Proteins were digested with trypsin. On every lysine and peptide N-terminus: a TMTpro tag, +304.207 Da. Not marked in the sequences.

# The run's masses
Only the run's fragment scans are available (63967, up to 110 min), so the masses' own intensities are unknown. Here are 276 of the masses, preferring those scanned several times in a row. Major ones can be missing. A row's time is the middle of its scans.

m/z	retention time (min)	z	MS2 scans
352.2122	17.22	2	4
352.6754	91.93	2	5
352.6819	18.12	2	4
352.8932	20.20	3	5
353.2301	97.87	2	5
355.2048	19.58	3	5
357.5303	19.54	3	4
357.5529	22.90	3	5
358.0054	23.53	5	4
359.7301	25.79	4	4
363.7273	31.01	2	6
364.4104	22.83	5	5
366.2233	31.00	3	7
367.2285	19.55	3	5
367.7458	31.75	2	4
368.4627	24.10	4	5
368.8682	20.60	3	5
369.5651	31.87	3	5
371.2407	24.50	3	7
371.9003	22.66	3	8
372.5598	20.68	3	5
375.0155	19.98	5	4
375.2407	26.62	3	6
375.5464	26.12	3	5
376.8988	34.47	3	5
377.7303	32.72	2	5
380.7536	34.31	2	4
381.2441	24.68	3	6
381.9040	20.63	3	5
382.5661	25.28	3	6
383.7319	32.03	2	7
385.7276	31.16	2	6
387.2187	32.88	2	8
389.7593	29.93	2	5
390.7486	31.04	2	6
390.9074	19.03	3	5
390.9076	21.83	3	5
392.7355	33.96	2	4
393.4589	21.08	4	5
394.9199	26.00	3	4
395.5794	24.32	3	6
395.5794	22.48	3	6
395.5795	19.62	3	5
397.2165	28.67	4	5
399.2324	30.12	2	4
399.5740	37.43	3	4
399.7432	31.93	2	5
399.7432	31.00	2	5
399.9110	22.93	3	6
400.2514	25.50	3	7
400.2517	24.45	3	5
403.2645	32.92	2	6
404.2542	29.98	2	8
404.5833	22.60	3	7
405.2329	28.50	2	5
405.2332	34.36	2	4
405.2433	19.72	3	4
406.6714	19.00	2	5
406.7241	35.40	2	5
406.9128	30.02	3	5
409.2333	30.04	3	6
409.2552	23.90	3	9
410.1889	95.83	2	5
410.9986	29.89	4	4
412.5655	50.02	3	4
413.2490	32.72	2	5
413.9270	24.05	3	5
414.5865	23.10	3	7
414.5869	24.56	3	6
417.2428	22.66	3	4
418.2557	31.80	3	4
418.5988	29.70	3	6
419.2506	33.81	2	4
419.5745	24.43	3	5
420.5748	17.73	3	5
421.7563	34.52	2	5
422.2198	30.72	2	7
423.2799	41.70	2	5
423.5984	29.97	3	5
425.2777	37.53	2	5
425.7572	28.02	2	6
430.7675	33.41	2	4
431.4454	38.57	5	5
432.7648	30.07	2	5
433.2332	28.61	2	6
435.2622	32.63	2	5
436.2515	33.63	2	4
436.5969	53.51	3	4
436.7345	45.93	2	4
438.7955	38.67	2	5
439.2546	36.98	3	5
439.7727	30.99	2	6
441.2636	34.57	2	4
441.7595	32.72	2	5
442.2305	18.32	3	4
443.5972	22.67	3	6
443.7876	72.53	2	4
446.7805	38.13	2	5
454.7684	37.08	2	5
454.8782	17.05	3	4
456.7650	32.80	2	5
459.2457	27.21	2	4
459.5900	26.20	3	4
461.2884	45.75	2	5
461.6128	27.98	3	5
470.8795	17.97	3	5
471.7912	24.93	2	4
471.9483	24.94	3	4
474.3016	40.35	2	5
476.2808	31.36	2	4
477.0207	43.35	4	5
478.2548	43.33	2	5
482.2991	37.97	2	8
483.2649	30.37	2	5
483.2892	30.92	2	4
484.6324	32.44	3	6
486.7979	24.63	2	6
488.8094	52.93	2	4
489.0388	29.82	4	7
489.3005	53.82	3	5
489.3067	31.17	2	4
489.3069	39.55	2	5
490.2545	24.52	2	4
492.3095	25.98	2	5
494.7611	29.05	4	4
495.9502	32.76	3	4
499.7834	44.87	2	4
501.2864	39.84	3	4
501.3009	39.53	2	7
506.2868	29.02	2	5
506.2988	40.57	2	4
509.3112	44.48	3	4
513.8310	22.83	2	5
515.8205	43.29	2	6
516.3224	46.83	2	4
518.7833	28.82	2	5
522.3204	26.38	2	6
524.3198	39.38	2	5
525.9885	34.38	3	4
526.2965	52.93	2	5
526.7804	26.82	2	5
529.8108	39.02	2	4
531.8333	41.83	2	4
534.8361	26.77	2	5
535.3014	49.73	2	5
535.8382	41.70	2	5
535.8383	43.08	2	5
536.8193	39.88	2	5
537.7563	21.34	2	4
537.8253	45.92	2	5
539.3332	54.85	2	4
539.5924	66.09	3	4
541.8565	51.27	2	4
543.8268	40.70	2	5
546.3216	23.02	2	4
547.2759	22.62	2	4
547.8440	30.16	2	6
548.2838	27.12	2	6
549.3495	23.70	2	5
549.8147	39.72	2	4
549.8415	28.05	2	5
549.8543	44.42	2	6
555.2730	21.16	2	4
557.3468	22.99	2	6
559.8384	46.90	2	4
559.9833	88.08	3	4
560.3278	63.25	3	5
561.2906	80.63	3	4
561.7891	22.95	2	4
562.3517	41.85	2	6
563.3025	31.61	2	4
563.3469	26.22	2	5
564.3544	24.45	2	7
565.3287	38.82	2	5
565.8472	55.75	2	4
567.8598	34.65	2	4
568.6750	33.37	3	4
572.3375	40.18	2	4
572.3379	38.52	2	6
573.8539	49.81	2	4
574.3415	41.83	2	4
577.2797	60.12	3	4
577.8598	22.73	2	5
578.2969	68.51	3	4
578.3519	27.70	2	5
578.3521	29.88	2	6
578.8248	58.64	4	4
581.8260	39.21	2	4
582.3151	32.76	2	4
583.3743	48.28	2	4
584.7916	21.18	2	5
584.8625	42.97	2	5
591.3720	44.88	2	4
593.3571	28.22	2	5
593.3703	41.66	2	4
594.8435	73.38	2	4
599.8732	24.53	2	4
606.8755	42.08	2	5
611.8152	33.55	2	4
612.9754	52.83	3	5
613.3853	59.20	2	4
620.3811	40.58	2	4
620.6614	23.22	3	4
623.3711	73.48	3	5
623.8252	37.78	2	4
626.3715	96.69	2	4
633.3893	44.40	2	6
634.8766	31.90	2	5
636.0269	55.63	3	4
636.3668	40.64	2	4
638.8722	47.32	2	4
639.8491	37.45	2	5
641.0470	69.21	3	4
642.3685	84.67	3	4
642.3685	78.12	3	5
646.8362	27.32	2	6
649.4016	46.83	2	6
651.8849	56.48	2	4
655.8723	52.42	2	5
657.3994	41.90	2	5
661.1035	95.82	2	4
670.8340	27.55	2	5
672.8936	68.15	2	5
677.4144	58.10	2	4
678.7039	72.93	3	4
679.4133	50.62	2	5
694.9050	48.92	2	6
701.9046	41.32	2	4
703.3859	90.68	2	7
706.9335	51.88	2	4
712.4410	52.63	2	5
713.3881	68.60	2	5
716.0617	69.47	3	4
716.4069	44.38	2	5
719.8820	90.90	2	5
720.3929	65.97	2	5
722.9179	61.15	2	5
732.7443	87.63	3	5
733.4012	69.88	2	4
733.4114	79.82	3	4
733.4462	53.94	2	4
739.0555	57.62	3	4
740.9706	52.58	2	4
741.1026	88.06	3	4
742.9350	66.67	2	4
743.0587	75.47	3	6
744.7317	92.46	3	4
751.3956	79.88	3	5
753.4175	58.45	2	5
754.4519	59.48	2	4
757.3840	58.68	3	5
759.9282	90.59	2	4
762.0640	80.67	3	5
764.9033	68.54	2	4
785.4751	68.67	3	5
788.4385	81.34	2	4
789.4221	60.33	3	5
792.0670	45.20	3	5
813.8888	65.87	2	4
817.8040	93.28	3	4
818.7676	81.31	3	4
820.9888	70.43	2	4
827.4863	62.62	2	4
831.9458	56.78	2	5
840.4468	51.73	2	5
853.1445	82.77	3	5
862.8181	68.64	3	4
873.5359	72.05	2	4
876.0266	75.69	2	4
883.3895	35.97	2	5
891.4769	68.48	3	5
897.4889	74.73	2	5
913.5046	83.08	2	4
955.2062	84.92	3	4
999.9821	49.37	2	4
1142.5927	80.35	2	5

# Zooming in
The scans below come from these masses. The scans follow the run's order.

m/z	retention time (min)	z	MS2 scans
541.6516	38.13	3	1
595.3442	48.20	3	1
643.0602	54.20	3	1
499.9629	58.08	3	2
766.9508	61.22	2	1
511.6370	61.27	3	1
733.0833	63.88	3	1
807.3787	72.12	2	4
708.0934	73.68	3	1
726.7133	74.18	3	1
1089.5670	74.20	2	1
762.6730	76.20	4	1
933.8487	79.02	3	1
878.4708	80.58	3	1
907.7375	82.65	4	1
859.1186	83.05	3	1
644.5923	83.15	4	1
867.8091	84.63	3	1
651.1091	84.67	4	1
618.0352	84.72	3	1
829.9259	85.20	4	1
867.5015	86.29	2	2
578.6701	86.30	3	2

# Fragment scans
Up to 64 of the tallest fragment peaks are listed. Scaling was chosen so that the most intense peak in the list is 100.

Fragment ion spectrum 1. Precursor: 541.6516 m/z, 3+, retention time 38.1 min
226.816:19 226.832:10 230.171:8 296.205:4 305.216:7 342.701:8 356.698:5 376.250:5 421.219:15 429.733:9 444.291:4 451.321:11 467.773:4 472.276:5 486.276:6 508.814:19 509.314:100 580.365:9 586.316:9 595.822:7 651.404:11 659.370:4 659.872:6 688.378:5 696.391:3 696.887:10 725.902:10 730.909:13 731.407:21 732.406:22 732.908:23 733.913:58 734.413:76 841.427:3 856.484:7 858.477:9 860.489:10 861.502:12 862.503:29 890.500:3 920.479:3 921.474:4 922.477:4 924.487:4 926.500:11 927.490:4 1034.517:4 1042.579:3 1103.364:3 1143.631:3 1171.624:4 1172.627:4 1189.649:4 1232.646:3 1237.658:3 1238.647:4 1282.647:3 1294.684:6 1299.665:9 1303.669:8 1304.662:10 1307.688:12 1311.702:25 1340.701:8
Fragment assignments:
- 451.32: y1 +K
- 580.37: y2 +E
- 651.40: y3 +A
- 429.73: b4^2+
- 486.28: b5^2+ +L
- 1042.58: b6 +A
- 1171.62: b7 +E
- 586.32: b7^2+
- 356.70: b3-NH3^2+
- 841.43: b4-NH3
- 421.22: b4-NH3^2+
- 1143.63: a7
- 305.22: intact tag
- 1172.63: b7 isotope
Suggested sequence: RMHELAEK isolated at M+1, 40%

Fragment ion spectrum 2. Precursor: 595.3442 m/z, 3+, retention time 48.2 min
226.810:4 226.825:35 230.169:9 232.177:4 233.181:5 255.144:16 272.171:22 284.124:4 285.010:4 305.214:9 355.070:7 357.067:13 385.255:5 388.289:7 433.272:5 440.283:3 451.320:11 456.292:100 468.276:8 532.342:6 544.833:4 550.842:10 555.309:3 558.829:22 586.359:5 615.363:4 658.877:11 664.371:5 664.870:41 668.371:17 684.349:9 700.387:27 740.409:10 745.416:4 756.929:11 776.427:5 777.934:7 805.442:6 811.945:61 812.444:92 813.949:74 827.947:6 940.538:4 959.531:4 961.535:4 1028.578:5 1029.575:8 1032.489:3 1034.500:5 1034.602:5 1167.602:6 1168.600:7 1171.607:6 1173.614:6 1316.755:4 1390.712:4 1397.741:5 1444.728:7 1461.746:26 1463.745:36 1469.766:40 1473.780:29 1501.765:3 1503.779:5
Fragment assignments:
- 272.17: y2 +PR
- 385.26: y3 +I
- 456.29: y4 +A
- 668.37: y6 +PD
- 550.84: y7^2+ +K
- 615.36: y8^2+ +E
- 1316.76: y9 +S
- 658.88: y9^2+
- 468.28: b1 +Y
- 555.31: b2 +S
- 684.35: b3 +E
- 558.83: b4^2+ +K
- 664.87: b6^2+ +PD
- 700.39: b7^2+ +A
- 756.93: b8^2+ +I
- 255.14: y2-NH3
- 440.28: a1
- 284.12: int(PDA)
- 305.21: intact tag
Suggested sequence: YSEKPDAIPR, 99%

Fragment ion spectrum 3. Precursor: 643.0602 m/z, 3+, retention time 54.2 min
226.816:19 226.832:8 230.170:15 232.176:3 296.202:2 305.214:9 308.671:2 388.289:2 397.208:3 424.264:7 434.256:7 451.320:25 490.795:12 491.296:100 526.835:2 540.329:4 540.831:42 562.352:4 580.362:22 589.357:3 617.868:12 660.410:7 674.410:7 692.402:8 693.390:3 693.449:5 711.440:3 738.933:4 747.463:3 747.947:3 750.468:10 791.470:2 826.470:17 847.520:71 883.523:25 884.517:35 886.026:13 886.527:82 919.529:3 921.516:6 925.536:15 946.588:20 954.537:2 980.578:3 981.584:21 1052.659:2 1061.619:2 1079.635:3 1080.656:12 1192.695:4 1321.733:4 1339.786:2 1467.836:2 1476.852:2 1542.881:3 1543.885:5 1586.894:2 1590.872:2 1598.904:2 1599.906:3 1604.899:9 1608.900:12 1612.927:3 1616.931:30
Fragment assignments:
- 451.32: y1 +K
- 580.36: y2 +E
- 693.45: y3 +I
- 750.47: y4 +G
- 847.52: y5 +P
- 424.26: y5^2+
- 946.59: y6 +V
- 1061.62: y7 +D
- 747.46: y8^2+ +K
- 434.26: b1 +E
- 981.58: b3 +KD
- 491.30: b3^2+
- 1080.66: b4 +V
- 540.83: b4^2+
- 589.36: b5^2+ +P
- 617.87: b6^2+ +G
- 674.41: b7^2+ +I
- 1476.85: b8 +E
- 738.93: b8^2+
- 562.35: y2-H2O
- 1052.66: a4
- 397.21: int(PGIE)
- 305.21: intact tag
Suggested sequence: EKDVPGIEK, 99%

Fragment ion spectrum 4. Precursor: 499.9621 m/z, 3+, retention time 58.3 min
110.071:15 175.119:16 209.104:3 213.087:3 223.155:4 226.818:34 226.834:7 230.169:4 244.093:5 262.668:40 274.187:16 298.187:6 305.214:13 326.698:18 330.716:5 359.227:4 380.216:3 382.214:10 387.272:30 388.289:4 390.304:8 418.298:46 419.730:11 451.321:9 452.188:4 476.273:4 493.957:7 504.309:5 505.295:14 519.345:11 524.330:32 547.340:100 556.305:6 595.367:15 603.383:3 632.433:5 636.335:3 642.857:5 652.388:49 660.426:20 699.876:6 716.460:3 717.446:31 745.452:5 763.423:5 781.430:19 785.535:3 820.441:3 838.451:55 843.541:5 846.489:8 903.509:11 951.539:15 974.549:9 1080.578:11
Fragment assignments:
- 175.12: y1 +R
- 274.19: y2 +V
- 387.27: y3 +I
- 524.33: y4 +H
- 262.67: y4^2+
- 595.37: y5 +A
- 298.19: y5^2+
- 652.39: y6 +G
- 326.70: y6^2+
- 781.43: y7 +Q(deam)
- 838.45: y8 +G
- 419.73: y8^2+
- 951.54: y9 +L
- 476.27: y9^2+
- 1080.58: y10 +E
- 418.30: b1 +L
- 547.34: b2 +E
- 660.43: b3 +L
- 717.45: b4 +G
- 846.49: b5 +Q(deam)
- 903.51: b6 +G
- 974.55: b7 +A
- 556.31: b8^2+ +H
- 390.30: a1
- 519.35: a2
- 632.43: a3
- 493.96: parent-H2O^3+
- 209.10: int(AH)
- 244.09: int(GQ(deam)G)
- 110.07: imm. H
- 305.21: intact tag
Suggested sequence: LELGQ(deam)GAHIVR, 99%

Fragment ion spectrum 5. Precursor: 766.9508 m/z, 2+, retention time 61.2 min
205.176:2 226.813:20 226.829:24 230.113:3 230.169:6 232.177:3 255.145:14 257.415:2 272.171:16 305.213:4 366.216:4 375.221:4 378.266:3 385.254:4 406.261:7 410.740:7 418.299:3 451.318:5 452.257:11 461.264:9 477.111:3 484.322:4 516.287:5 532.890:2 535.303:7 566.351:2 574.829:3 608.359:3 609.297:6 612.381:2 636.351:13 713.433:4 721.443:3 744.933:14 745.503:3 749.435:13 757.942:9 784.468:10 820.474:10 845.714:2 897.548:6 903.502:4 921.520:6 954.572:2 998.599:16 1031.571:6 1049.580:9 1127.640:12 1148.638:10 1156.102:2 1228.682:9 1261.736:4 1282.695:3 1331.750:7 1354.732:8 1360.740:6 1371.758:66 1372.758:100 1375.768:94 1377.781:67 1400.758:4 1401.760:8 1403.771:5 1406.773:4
Fragment assignments:
- 272.17: y2 +PR
- 385.25: y3 +I
- 484.32: y4 +V
- 612.38: y5 +Q
- 713.43: y6 +T
- 784.47: y7 +A
- 897.55: y8 +I
- 998.60: y9 +T
- 1127.64: y10 +E
- 406.26: b1 +T
- 535.30: b2 +E
- 636.35: b3 +T
- 749.44: b4 +I
- 820.47: b5 +A
- 921.52: b6 +T
- 1049.58: b7 +Q
- 1148.64: b8 +V
- 1261.74: b9 +I
- 255.15: y2-NH3
- 903.50: b6-H2O
- 1031.57: b7-H2O
- 378.27: a1
- 608.36: a3
- 721.44: a4
- 757.94: parent-H2O^2+
- 305.21: intact tag
Suggested sequence: TETIATQVIPR, 99%

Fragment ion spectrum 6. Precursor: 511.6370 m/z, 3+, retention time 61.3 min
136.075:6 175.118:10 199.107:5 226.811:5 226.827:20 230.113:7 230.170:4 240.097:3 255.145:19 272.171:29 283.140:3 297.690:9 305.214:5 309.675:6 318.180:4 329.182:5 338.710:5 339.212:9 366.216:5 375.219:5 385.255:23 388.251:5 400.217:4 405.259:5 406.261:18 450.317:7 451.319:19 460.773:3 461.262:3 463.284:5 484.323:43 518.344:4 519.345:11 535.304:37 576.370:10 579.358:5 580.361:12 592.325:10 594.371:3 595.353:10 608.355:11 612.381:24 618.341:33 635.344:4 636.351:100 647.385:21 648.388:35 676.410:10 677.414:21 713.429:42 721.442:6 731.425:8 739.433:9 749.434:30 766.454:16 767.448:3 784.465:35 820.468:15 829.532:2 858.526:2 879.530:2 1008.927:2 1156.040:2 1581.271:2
Same neutral mass as scan 5, in a different charge state and at about the same time. Recurring here: scan 5's b4, b5, y2, y3, y4, y5, y6 and y7.
Fragment assignments:
- 175.12: y1 +R
- 272.17: y2 +P
- 385.26: y3 +I
- 484.32: y4 +V
- 612.38: y5 +Q
- 713.43: y6 +T
- 784.47: y7 +A
- 406.26: b1 +T
- 535.30: b2 +E
- 636.35: b3 +T
- 749.43: b4 +I
- 820.47: b5 +A
- 255.15: y2-NH3
- 595.35: y5-NH3
- 766.45: y7-H2O
- 879.53: y8-H2O
- 618.34: b3-H2O
- 731.43: b4-H2O
- 608.36: a3
- 721.44: a4
- 230.11: int(TQ)
- 329.18: int(TQV)
- 400.22: int(ATQV)
- 305.21: intact tag
Suggested sequence: TETIATQVIPR, 99%

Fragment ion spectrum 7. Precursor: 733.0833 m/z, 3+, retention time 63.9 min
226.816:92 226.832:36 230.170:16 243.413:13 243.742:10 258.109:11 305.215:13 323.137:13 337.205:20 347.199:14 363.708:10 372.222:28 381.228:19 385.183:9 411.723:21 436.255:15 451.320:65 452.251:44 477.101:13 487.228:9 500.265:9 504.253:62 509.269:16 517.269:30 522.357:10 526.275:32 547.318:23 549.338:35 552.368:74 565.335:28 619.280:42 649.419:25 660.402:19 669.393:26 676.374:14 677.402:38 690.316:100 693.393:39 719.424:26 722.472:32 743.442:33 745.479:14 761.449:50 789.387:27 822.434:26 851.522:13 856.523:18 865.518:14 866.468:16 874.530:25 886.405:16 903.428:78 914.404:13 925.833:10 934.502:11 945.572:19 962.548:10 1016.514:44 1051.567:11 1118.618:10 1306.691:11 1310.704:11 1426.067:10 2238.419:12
Fragment assignments:
- 451.32: y1 +K
- 552.37: y2 +T
- 722.47: y4 +GL
- 851.52: y5 +E
- 547.32: b3 +GAN
- 660.40: b4 +L
- 761.45: b5 +T
- 874.53: b6 +L
- 945.57: b7 +A
- 962.55: y6-NH3
- 1306.69: y10-NH3
- 743.44: b5-H2O
- 856.52: b6-H2O
- 305.22: intact tag
Suggested sequence: GANLTLATN(deam)GQEGLTK, 85%

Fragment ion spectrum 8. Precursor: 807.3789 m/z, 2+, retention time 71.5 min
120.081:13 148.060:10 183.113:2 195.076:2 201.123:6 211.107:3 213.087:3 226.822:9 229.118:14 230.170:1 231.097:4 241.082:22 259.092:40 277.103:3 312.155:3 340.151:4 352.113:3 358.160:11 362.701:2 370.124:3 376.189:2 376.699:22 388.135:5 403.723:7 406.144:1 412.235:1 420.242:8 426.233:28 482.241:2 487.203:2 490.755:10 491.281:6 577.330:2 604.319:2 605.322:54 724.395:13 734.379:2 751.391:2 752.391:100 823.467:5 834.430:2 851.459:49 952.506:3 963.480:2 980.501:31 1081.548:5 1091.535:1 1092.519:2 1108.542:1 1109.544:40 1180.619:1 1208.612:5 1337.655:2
Fragment assignments:
- 148.06: y1 +E
- 277.10: y2 +E
- 406.14: y3 +E
- 420.24: b1 +D
- 491.28: b2 +A
- 605.32: b3 +N
- 752.39: b4 +F
- 851.46: b5 +V
- 980.50: b6 +E
- 1109.54: b7 +E
- 1208.61: b8 +V
- 1337.66: b9 +E
- 259.09: y2-H2O
- 388.14: y3-H2O
- 487.20: y4-H2O
- 734.38: b4-H2O
- 834.43: b5-NH3
- 963.48: b6-NH3
- 1091.54: b7-H2O
- 1092.52: b7-NH3
- 577.33: a3
- 724.40: a4
- 823.47: a5
- 952.51: a6
- 1081.55: a7
- 1180.62: a8
- 201.12: int(VE-CO)
- 211.11: int(VE-H2O)
- 229.12: int(VE)
- 340.15: int(VEE-H2O)
- 358.16: int(VEE)
- 376.19: int(FVE)
- 120.08: imm. F
Suggested sequence: DANFVEEVEEE, 99%

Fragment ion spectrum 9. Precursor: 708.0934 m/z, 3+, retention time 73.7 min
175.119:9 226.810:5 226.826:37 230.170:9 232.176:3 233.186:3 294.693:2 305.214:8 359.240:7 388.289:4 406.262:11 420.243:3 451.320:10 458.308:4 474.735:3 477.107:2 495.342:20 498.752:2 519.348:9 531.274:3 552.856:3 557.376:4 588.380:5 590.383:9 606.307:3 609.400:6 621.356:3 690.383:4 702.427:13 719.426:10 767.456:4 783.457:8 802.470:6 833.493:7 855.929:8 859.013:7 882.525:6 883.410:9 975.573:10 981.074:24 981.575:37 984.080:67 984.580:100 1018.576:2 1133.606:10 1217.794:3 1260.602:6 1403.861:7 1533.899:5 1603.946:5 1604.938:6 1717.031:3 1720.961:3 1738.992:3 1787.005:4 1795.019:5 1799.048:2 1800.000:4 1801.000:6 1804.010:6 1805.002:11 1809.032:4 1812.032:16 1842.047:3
Fragment assignments:
- 175.12: y1 +R
- 359.24: y3 +LA
- 458.31: y4 +V
- 557.38: y5 +V
- 495.34: y6^2+ +K
- 552.86: y7^2+ +D
- 1217.79: y8 +L
- 609.40: y8^2+
- 1403.86: y10 +GE
- 702.43: y10^2+
- 1603.95: y12 +AE
- 802.47: y12^2+
- 1717.03: y13 +I
- 859.01: y13^2+
- 406.26: b1 +T
- 519.35: b2 +I
- 590.38: b3 +A
- 719.43: b4 +E
- 1018.58: b7 +GEL
- 1133.61: b8 +D
- 783.46: b9^2+ +K
- 882.53: b11^2+ +VV
- 305.21: intact tag
- 1604.94: y12 isotope
Suggested sequence: TIAEGELDKVVLAR, 99%

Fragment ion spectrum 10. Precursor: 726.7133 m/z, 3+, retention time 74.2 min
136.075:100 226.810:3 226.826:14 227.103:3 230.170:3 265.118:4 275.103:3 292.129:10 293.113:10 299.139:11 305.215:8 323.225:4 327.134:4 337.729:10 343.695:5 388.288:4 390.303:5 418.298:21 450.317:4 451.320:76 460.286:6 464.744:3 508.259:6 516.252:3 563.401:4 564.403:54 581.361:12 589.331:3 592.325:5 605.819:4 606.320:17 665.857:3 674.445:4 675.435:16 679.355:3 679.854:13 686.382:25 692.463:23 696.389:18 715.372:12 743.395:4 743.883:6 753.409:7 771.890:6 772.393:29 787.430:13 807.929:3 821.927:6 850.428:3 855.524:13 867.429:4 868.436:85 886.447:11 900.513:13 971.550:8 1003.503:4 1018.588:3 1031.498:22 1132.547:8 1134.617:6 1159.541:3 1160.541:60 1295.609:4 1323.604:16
Fragment assignments:
- 451.32: y1 +K
- 564.40: y2 +L
- 692.46: y3 +Q
- 855.52: y4 +Y
- 1018.59: y5 +Y
- 418.30: b1 +I
- 581.36: b2 +Y
- 696.39: b3 +D
- 753.41: b4 +G
- 868.44: b5 +D
- 1031.50: b6 +Y
- 1160.54: b7 +E
- 1323.60: b8 +Y
- 675.44: y3-NH3
- 850.43: b5-H2O
- 390.30: a1
- 1003.50: a6
- 1132.55: a7
- 1295.61: a8
- 265.12: int(YE-CO)
- 275.10: int(YE-H2O)
- 292.13: int(YQ)
- 293.11: int(YE)
- 299.14: int(YY-CO)
- 327.13: int(YY)
- 136.08: imm. Y
- 305.22: intact tag
Suggested sequence: IYDGDYEYYQLK, 99%
Looks chimeric with: NHDTGVSPVFAGGVEYAITPEIATR (4+, m/z 727.13): y4 460.29, y5 589.33, y6 686.38, b4 772.39, y7 787.43, y8 900.51, y9 971.55, y10 1134.62

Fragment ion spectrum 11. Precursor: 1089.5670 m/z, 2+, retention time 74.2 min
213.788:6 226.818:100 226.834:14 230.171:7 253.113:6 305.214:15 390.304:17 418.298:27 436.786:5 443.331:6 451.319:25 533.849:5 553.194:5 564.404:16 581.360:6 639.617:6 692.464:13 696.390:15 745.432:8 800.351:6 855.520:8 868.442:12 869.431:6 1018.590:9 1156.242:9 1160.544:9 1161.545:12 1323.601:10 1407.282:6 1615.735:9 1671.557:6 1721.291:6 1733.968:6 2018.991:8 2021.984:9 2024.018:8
The same neutral mass as scan 10, in a different charge state and at about the same time. The peaks in common include that scan's b5, b7, b8, y1, y2, y3, y4 and y5.
Fragment assignments:
- 451.32: y1 +K
- 564.40: y2 +L
- 692.46: y3 +Q
- 855.52: y4 +Y
- 1018.59: y5 +Y
- 418.30: b1 +I
- 581.36: b2 +Y
- 696.39: b3 +D
- 868.44: b5 +GD
- 1160.54: b7 +YE
- 1323.60: b8 +Y
- 390.30: a1
- 305.21: intact tag
- 1161.55: b7 isotope
Suggested sequence: IYDGDYEYYQLK, 99%

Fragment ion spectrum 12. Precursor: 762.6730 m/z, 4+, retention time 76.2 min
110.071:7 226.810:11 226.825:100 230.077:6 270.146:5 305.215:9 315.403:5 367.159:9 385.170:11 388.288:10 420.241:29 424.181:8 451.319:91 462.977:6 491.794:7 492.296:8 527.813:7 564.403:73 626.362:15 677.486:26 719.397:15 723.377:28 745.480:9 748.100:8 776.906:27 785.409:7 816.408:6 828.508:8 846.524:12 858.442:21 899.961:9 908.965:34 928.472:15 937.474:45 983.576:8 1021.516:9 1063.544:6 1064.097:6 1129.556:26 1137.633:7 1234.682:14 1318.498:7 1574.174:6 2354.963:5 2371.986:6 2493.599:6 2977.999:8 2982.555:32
Fragment assignments:
- 451.32: y1 +K
- 564.40: y2 +L
- 677.49: y3 +L
- 420.24: b1 +D
- 626.36: b6^2+
- 719.40: b8^2+ +AD
- 776.91: b9^2+ +D
- 858.44: b10^2+ +Y
- 908.97: b11^2+ +T
- 937.47: b12^2+ +G
- 1021.52: b14^2+ +PA
- 1129.56: b16^2+ +TD
- 1234.68: b6-NH3
- 899.96: b11-H2O^2+
- 928.47: b12-H2O^2+
- 270.15: int(PAT)
- 385.17: int(PATD)
- 305.22: intact tag
Suggested sequence: DPNSTKADDYTGPATDLLLK, 99%

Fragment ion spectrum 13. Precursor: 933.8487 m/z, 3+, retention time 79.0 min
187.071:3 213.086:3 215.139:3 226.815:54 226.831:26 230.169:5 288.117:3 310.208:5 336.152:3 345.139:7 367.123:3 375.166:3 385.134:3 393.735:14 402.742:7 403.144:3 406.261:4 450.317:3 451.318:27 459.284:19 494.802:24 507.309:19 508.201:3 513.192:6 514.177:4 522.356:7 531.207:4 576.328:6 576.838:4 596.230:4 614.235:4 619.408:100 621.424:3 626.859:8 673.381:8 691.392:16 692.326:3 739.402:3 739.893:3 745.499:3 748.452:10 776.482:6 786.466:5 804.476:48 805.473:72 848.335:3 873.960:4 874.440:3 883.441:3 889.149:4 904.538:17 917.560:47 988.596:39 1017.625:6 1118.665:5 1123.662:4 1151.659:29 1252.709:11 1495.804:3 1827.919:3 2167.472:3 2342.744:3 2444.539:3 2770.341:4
Fragment assignments:
- 451.32: y1 +K
- 522.36: y2 +A
- 619.41: y3 +P
- 310.21: y3^2+
- 748.45: y4 +Q(deam)
- 805.47: y5 +G
- 904.54: y6 +V
- 1017.63: y7 +L
- 1118.67: y8 +T
- 406.26: b1 +T
- 507.31: b2 +T
- 691.39: b4 +PS
- 804.48: b5 +I
- 917.56: b6 +I
- 988.60: b7 +A
- 1151.66: b8 +Y
- 1252.71: b9 +T
- 1495.80: b11 +QD
- 673.38: b4-H2O
- 786.47: b5-H2O
- 776.48: a5
- 1123.66: a8
- 187.07: int(GE)
- 215.14: int(TL)
- 288.12: int(GET)
- 336.15: int(AYT)
- 345.14: int(TQD)
- 403.14: int(DGET)
- 508.20: int(YTQD)
Suggested sequence: TTPSIIAYTQDGETLVGQ(deam)PAK, 99%

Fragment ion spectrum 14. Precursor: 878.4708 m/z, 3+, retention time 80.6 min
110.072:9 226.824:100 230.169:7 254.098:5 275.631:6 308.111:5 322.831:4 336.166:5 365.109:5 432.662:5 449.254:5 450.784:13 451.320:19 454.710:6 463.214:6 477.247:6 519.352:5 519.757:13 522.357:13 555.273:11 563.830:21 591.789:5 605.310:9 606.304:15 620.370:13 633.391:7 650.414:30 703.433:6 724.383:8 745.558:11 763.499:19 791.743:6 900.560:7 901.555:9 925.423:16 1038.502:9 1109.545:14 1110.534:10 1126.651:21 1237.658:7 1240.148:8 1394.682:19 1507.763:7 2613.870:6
Fragment assignments:
- 451.32: y1 +K
- 522.36: y2 +A
- 650.41: y3 +Q
- 763.50: y4 +L
- 900.56: y5 +H
- 450.78: y5^2+
- 1126.65: y7 +PE
- 563.83: y7^2+
- 620.37: y8^2+ +L
- 606.30: b3 +EGD
- 925.42: b5 +TW(diox)
- 1038.50: b6 +L
- 1109.55: b7 +A
- 1394.68: b10 +VAD
- 1507.76: b11 +L
- 633.39: y3-NH3
- 477.25: int(LPEH)
- 110.07: imm. H
Suggested sequence: EGDTW(diox)LAVADLPEHLQAK, 90%

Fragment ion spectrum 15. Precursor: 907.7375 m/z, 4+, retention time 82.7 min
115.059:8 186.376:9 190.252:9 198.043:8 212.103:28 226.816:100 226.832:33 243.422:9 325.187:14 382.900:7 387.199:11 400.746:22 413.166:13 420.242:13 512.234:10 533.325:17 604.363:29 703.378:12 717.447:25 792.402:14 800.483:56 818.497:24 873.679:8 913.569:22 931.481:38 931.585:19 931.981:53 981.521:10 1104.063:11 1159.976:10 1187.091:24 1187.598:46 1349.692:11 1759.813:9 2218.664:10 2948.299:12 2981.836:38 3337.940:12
Fragment assignments:
- 703.38: y6
- 931.48: y14^2+
- 1187.09: y19^2+
- 420.24: b1 +D
- 533.33: b2 +I
- 604.36: b3 +A
- 717.45: b4 +L
- 818.50: b5 +T
- 931.59: b6 +I
- 800.48: b5-H2O
- 913.57: b6-H2O
- 325.19: int(IPN)
- 413.17: int(PADE)
- 512.23: int(PADEV)
- 931.98: y14^2+ isotope
- 1187.60: y19^2+ isotope
Suggested sequence: DIALTIPNLPADEVPVGKDENDNVEVSR, 90%

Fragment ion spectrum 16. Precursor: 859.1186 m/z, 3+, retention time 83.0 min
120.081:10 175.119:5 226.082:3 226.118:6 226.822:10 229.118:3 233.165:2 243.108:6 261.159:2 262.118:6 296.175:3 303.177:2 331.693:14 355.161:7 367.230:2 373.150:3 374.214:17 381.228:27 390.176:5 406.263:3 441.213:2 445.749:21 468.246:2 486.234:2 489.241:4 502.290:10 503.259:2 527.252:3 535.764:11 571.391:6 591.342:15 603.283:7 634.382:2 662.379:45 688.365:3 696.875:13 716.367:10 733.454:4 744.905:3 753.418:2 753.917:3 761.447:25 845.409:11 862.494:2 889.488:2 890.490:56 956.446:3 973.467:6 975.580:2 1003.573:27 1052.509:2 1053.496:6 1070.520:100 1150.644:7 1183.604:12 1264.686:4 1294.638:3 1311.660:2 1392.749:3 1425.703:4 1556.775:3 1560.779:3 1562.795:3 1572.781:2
Fragment assignments:
- 175.12: y1 +R
- 303.18: y2 +Q
- 374.21: y3 +A
- 489.24: y4 +D
- 603.28: y5 +N
- 716.37: y6 +L
- 845.41: y7 +E
- 973.47: y8 +Q
- 1070.52: y9 +P
- 535.76: y9^2+
- 1183.60: y10 +L
- 1311.66: y11 +Q
- 1425.70: y12 +N
- 1572.78: y13 +F
- 406.26: b1 +T
- 591.34: b3 +GQ
- 662.38: b4 +A
- 761.45: b5 +V
- 890.49: b6 +E
- 1003.57: b7 +L
- 1150.64: b8 +F
- 1264.69: b9 +N
- 1392.75: b10 +Q
- 956.45: y8-NH3
- 1052.51: y9-H2O
- 1053.50: y9-NH3
- 527.25: y9-NH3^2+
- 1294.64: y11-NH3
- 634.38: a4
- 733.45: a5
- 862.49: a6
- 975.58: a7
- 226.12: int(PQ)
- 229.12: int(VE)
- 233.17: int(LF-CO)
- 243.11: int(NQ)
- 261.16: int(LF)
- 262.12: int(FN)
- 355.16: int(PQE)
- 390.18: int(FNQ)
- 468.25: int(LPQE)
- 503.26: int(LFNQ)
- 120.08: imm. F
Suggested sequence: TGQAVELFNQLPQELNDAQR, 99%

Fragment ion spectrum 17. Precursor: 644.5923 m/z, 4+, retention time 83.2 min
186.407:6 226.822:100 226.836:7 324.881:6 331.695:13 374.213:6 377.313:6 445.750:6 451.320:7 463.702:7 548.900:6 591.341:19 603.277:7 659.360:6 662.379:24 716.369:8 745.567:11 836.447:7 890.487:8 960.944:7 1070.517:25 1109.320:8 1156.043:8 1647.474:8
Same neutral mass as scan 16, in a different charge state and at about the same time. Recurring here: scan 16's b3, b4, b6, y3, y5, y6 and y9.
Fragment assignments:
- 374.21: y3 +AQR
- 603.28: y5 +ND
- 716.37: y6 +L
- 1070.52: y9 +PQE
- 591.34: b3 +TGQ
- 662.38: b4 +A
- 890.49: b6 +VE
Suggested sequence: TGQAVELFNQLPQELNDAQR, 90%

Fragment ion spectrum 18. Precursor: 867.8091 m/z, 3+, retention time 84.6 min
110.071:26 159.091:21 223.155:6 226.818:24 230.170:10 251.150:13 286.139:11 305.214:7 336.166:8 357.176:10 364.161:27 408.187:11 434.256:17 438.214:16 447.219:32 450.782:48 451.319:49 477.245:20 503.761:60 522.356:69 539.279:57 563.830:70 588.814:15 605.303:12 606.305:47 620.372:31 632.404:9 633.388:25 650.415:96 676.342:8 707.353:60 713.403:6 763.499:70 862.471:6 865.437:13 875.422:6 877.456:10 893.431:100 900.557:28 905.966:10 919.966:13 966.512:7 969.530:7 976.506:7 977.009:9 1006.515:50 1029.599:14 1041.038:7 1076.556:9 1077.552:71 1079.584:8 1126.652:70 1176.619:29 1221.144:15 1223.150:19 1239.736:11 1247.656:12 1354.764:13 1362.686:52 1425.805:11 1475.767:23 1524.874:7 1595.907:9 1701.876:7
Relative to scan 14, the neutral mass is about 31.99 Da lighter. Shared peaks include scan 14's y2, y3, y4, y5, y5^2+, y7, y7^2+ and y8^2+. Moved by the same mass: scan 14's b5 to 893.43, b6 to 1006.52, b7 to 1077.55, b10 to 1362.69, b11 to 1475.77.
Fragment assignments:
- 451.32: y1 +K
- 522.36: y2 +A
- 650.42: y3 +Q
- 763.50: y4 +L
- 900.56: y5 +H
- 450.78: y5^2+
- 1029.60: y6 +E
- 1126.65: y7 +P
- 563.83: y7^2+
- 1239.74: y8 +L
- 620.37: y8^2+
- 1354.76: y9 +D
- 1425.81: y10 +A
- 713.40: y10^2+
- 1524.87: y11 +V
- 1595.91: y12 +A
- 434.26: b1 +E
- 606.31: b3 +GD
- 707.35: b4 +T
- 893.43: b5 +W
- 1006.52: b6 +L
- 1077.55: b7 +A
- 1176.62: b8 +V
- 1247.66: b9 +A
- 1362.69: b10 +D
- 1475.77: b11 +L
- 1701.88: b13 +PE
- 919.97: b14^2+ +H
- 976.51: b15^2+ +L
- 632.40: y3-H2O
- 633.39: y3-NH3
- 875.42: b5-H2O
- 865.44: a5
- 223.16: int(HL-CO)
- 251.15: int(HL)
- 286.14: int(VAD)
- 357.18: int(AVAD)
- 364.16: int(PEH)
- 477.25: int(LPEH)
- 605.30: int(PEHLQ)
- 676.34: int(PEHLQA)
- 110.07: imm. H
- 159.09: imm. W
- 305.21: intact tag
- 977.01: b15^2+ isotope
Suggested sequence: EGDTWLAVADLPEHLQAK, 99%

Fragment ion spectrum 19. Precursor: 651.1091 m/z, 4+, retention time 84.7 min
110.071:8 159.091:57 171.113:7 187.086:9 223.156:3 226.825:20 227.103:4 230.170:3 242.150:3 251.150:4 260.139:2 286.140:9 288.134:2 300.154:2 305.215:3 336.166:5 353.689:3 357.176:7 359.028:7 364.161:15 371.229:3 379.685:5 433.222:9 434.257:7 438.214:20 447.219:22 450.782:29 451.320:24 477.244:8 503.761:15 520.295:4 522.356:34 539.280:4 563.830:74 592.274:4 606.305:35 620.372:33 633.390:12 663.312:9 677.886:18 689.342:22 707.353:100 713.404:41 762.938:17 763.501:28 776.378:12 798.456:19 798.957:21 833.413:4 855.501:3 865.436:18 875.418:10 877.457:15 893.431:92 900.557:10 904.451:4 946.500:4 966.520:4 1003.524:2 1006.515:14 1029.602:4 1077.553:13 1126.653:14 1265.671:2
The same neutral mass as scan 18, at another charge and at about the same time. Recurring here: that scan's y4, y5, y5^2+, y6, y7, y7^2+, y8^2+ and y10^2+.
Fragment assignments:
- 451.32: y1 +K
- 522.36: y2 +A
- 763.50: y4 +LQ
- 900.56: y5 +H
- 450.78: y5^2+
- 1029.60: y6 +E
- 1126.65: y7 +P
- 563.83: y7^2+
- 620.37: y8^2+ +L
- 677.89: y9^2+ +D
- 713.40: y10^2+ +A
- 762.94: y11^2+ +V
- 798.46: y12^2+ +A
- 434.26: b1 +E
- 606.31: b3 +GD
- 707.35: b4 +T
- 893.43: b5 +W
- 1006.52: b6 +L
- 1077.55: b7 +A
- 633.39: y3-NH3
- 689.34: b4-H2O
- 875.42: b5-H2O
- 865.44: a5
- 171.11: int(AV)
- 223.16: int(HL-CO)
- 227.10: int(PE)
- 242.15: int(LQ)
- 251.15: int(HL)
- 260.14: int(TW-CO)
- 286.14: int(VAD)
- 288.13: int(TW)
- 300.15: int(ADL)
- 357.18: int(AVAD)
- 364.16: int(PEH)
- 477.24: int(LPEH)
- 110.07: imm. H
- 159.09: imm. W
- 305.22: intact tag
- 798.96: y12^2+ isotope
Suggested sequence: EGDTWLAVADLPEHLQAK, 99%

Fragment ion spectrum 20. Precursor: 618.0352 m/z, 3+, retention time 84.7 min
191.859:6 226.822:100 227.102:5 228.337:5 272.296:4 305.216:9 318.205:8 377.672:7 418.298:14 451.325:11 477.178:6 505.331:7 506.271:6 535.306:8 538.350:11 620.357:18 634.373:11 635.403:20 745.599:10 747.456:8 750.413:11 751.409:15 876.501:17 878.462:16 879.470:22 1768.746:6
Fragment assignments:
- 451.33: y1 +K
- 538.35: y2 +S
- 635.40: y3 +P
- 318.21: y3^2+
- 535.31: b2 +Q(deam)T
- 634.37: b3 +V
- 747.46: b4 +L
- 876.50: b5 +E
- 305.22: intact tag
Suggested sequence: Q(deam)TVLEIIDPSK, 98%

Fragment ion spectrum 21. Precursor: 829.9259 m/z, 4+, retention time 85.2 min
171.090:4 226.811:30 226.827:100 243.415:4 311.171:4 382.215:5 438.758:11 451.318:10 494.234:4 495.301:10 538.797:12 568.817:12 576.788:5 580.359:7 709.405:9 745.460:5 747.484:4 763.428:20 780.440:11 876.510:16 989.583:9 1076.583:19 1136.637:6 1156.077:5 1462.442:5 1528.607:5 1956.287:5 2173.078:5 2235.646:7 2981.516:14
Fragment assignments:
- 451.32: y1 +K
- 580.36: y2 +E
- 709.41: y3 +E
- 780.44: y4 +A
- 1076.58: y7 +PAQ
- 538.80: y7^2+
- 763.43: b5
- 876.51: b6 +L
- 989.58: b7 +I
- 1136.64: b8 +M(ox)
- 382.22: y4-NH3^2+
- 311.17: int(AAPA)
Suggested sequence: TQTGALIM(ox)IFDSADGAADAAPAQAEEK, 90%

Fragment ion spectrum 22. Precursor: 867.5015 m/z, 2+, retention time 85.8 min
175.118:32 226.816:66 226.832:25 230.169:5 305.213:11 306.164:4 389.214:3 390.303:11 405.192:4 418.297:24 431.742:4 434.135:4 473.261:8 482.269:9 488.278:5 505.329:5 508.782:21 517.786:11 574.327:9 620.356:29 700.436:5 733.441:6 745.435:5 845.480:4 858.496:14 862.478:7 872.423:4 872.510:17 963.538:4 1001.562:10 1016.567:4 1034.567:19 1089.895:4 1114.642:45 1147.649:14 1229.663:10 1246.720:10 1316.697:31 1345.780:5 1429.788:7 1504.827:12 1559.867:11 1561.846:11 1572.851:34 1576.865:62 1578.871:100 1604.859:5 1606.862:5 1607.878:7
Fragment assignments:
- 175.12: y1 +R
- 389.21: y3 +VD
- 488.28: y4 +V
- 700.44: y6 +IV
- 872.51: y8 +TA
- 1001.56: y9 +E
- 1114.64: y10 +L
- 1229.66: y11 +D
- 1316.70: y12 +S
- 418.30: b1 +L
- 505.33: b2 +S
- 620.36: b3 +D
- 733.44: b4 +L
- 862.48: b5 +E
- 963.54: b6 +T
- 1034.57: b7 +A
- 1147.65: b8 +I
- 1246.72: b9 +V
- 1345.78: b10 +V
- 1559.87: b12 +VD
- 1016.57: b7-H2O
- 390.30: a1
- 858.50: parent-H2O^2+
- 305.21: intact tag
Suggested sequence: LSDLETAIVVVDR, 99%

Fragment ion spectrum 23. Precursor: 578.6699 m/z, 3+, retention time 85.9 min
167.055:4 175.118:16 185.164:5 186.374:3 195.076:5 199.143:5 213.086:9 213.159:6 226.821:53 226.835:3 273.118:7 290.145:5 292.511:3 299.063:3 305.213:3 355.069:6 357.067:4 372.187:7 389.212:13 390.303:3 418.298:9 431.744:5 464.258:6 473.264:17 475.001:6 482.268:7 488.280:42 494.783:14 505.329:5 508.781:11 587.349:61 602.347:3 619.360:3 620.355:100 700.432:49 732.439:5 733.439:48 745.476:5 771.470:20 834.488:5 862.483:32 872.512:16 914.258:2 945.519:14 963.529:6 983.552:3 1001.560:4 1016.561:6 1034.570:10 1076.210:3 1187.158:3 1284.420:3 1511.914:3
Same neutral mass as scan 22, in a different charge state and at about the same time. Recurring here: scan 22's b6, b7, y1, y3, y4, y6, y8 and y9.
Fragment assignments:
- 175.12: y1 +R
- 290.15: y2 +D
- 389.21: y3 +V
- 488.28: y4 +V
- 587.35: y5 +V
- 700.43: y6 +I
- 771.47: y7 +A
- 872.51: y8 +T
- 1001.56: y9 +E
- 418.30: b1 +L
- 505.33: b2 +S
- 620.36: b3 +D
- 733.44: b4 +L
- 862.48: b5 +E
- 963.53: b6 +T
- 1034.57: b7 +A
- 273.12: y2-NH3
- 372.19: y3-NH3
- 983.55: y9-H2O
- 602.35: b3-H2O
- 945.52: b6-H2O
- 1016.56: b7-H2O
- 390.30: a1
- 834.49: a5
- 185.16: int(IV-CO)
- 199.14: int(VV)
- 213.16: int(IV)
- 305.21: intact tag
Suggested sequence: LSDLETAIVVVDR, 99%

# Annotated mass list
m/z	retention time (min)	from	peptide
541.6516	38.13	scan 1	RMHELAEK isolated at M+1 (only a guess)
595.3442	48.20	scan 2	YSEKPDAIPR
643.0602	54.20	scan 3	EKDVPGIEK
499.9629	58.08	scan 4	LELGQ(deam)GAHIVR
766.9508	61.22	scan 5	TETIATQVIPR
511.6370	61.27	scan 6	TETIATQVIPR
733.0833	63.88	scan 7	GANLTLATN(deam)GQEGLTK
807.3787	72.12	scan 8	DANFVEEVEEE
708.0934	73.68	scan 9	TIAEGELDKVVLAR
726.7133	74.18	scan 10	IYDGDYEYYQLK
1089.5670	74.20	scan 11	IYDGDYEYYQLK
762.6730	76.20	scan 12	DPNSTKADDYTGPATDLLLK
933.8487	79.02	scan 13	TTPSIIAYTQDGETLVGQ(deam)PAK
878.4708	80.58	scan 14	EGDTW(diox)LAVADLPEHLQAK
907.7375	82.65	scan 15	DIALTIPNLPADEVPVGKDENDNVEVSR
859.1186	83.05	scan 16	TGQAVELFNQLPQELNDAQR
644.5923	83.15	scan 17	TGQAVELFNQLPQELNDAQR
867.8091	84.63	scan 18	EGDTWLAVADLPEHLQAK
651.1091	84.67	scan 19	EGDTWLAVADLPEHLQAK
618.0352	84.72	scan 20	Q(deam)TVLEIIDPSK
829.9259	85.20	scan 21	TQTGALIM(ox)IFDSADGAADAAPAQAEEK
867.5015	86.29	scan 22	LSDLETAIVVVDR
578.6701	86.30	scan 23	LSDLETAIVVVDR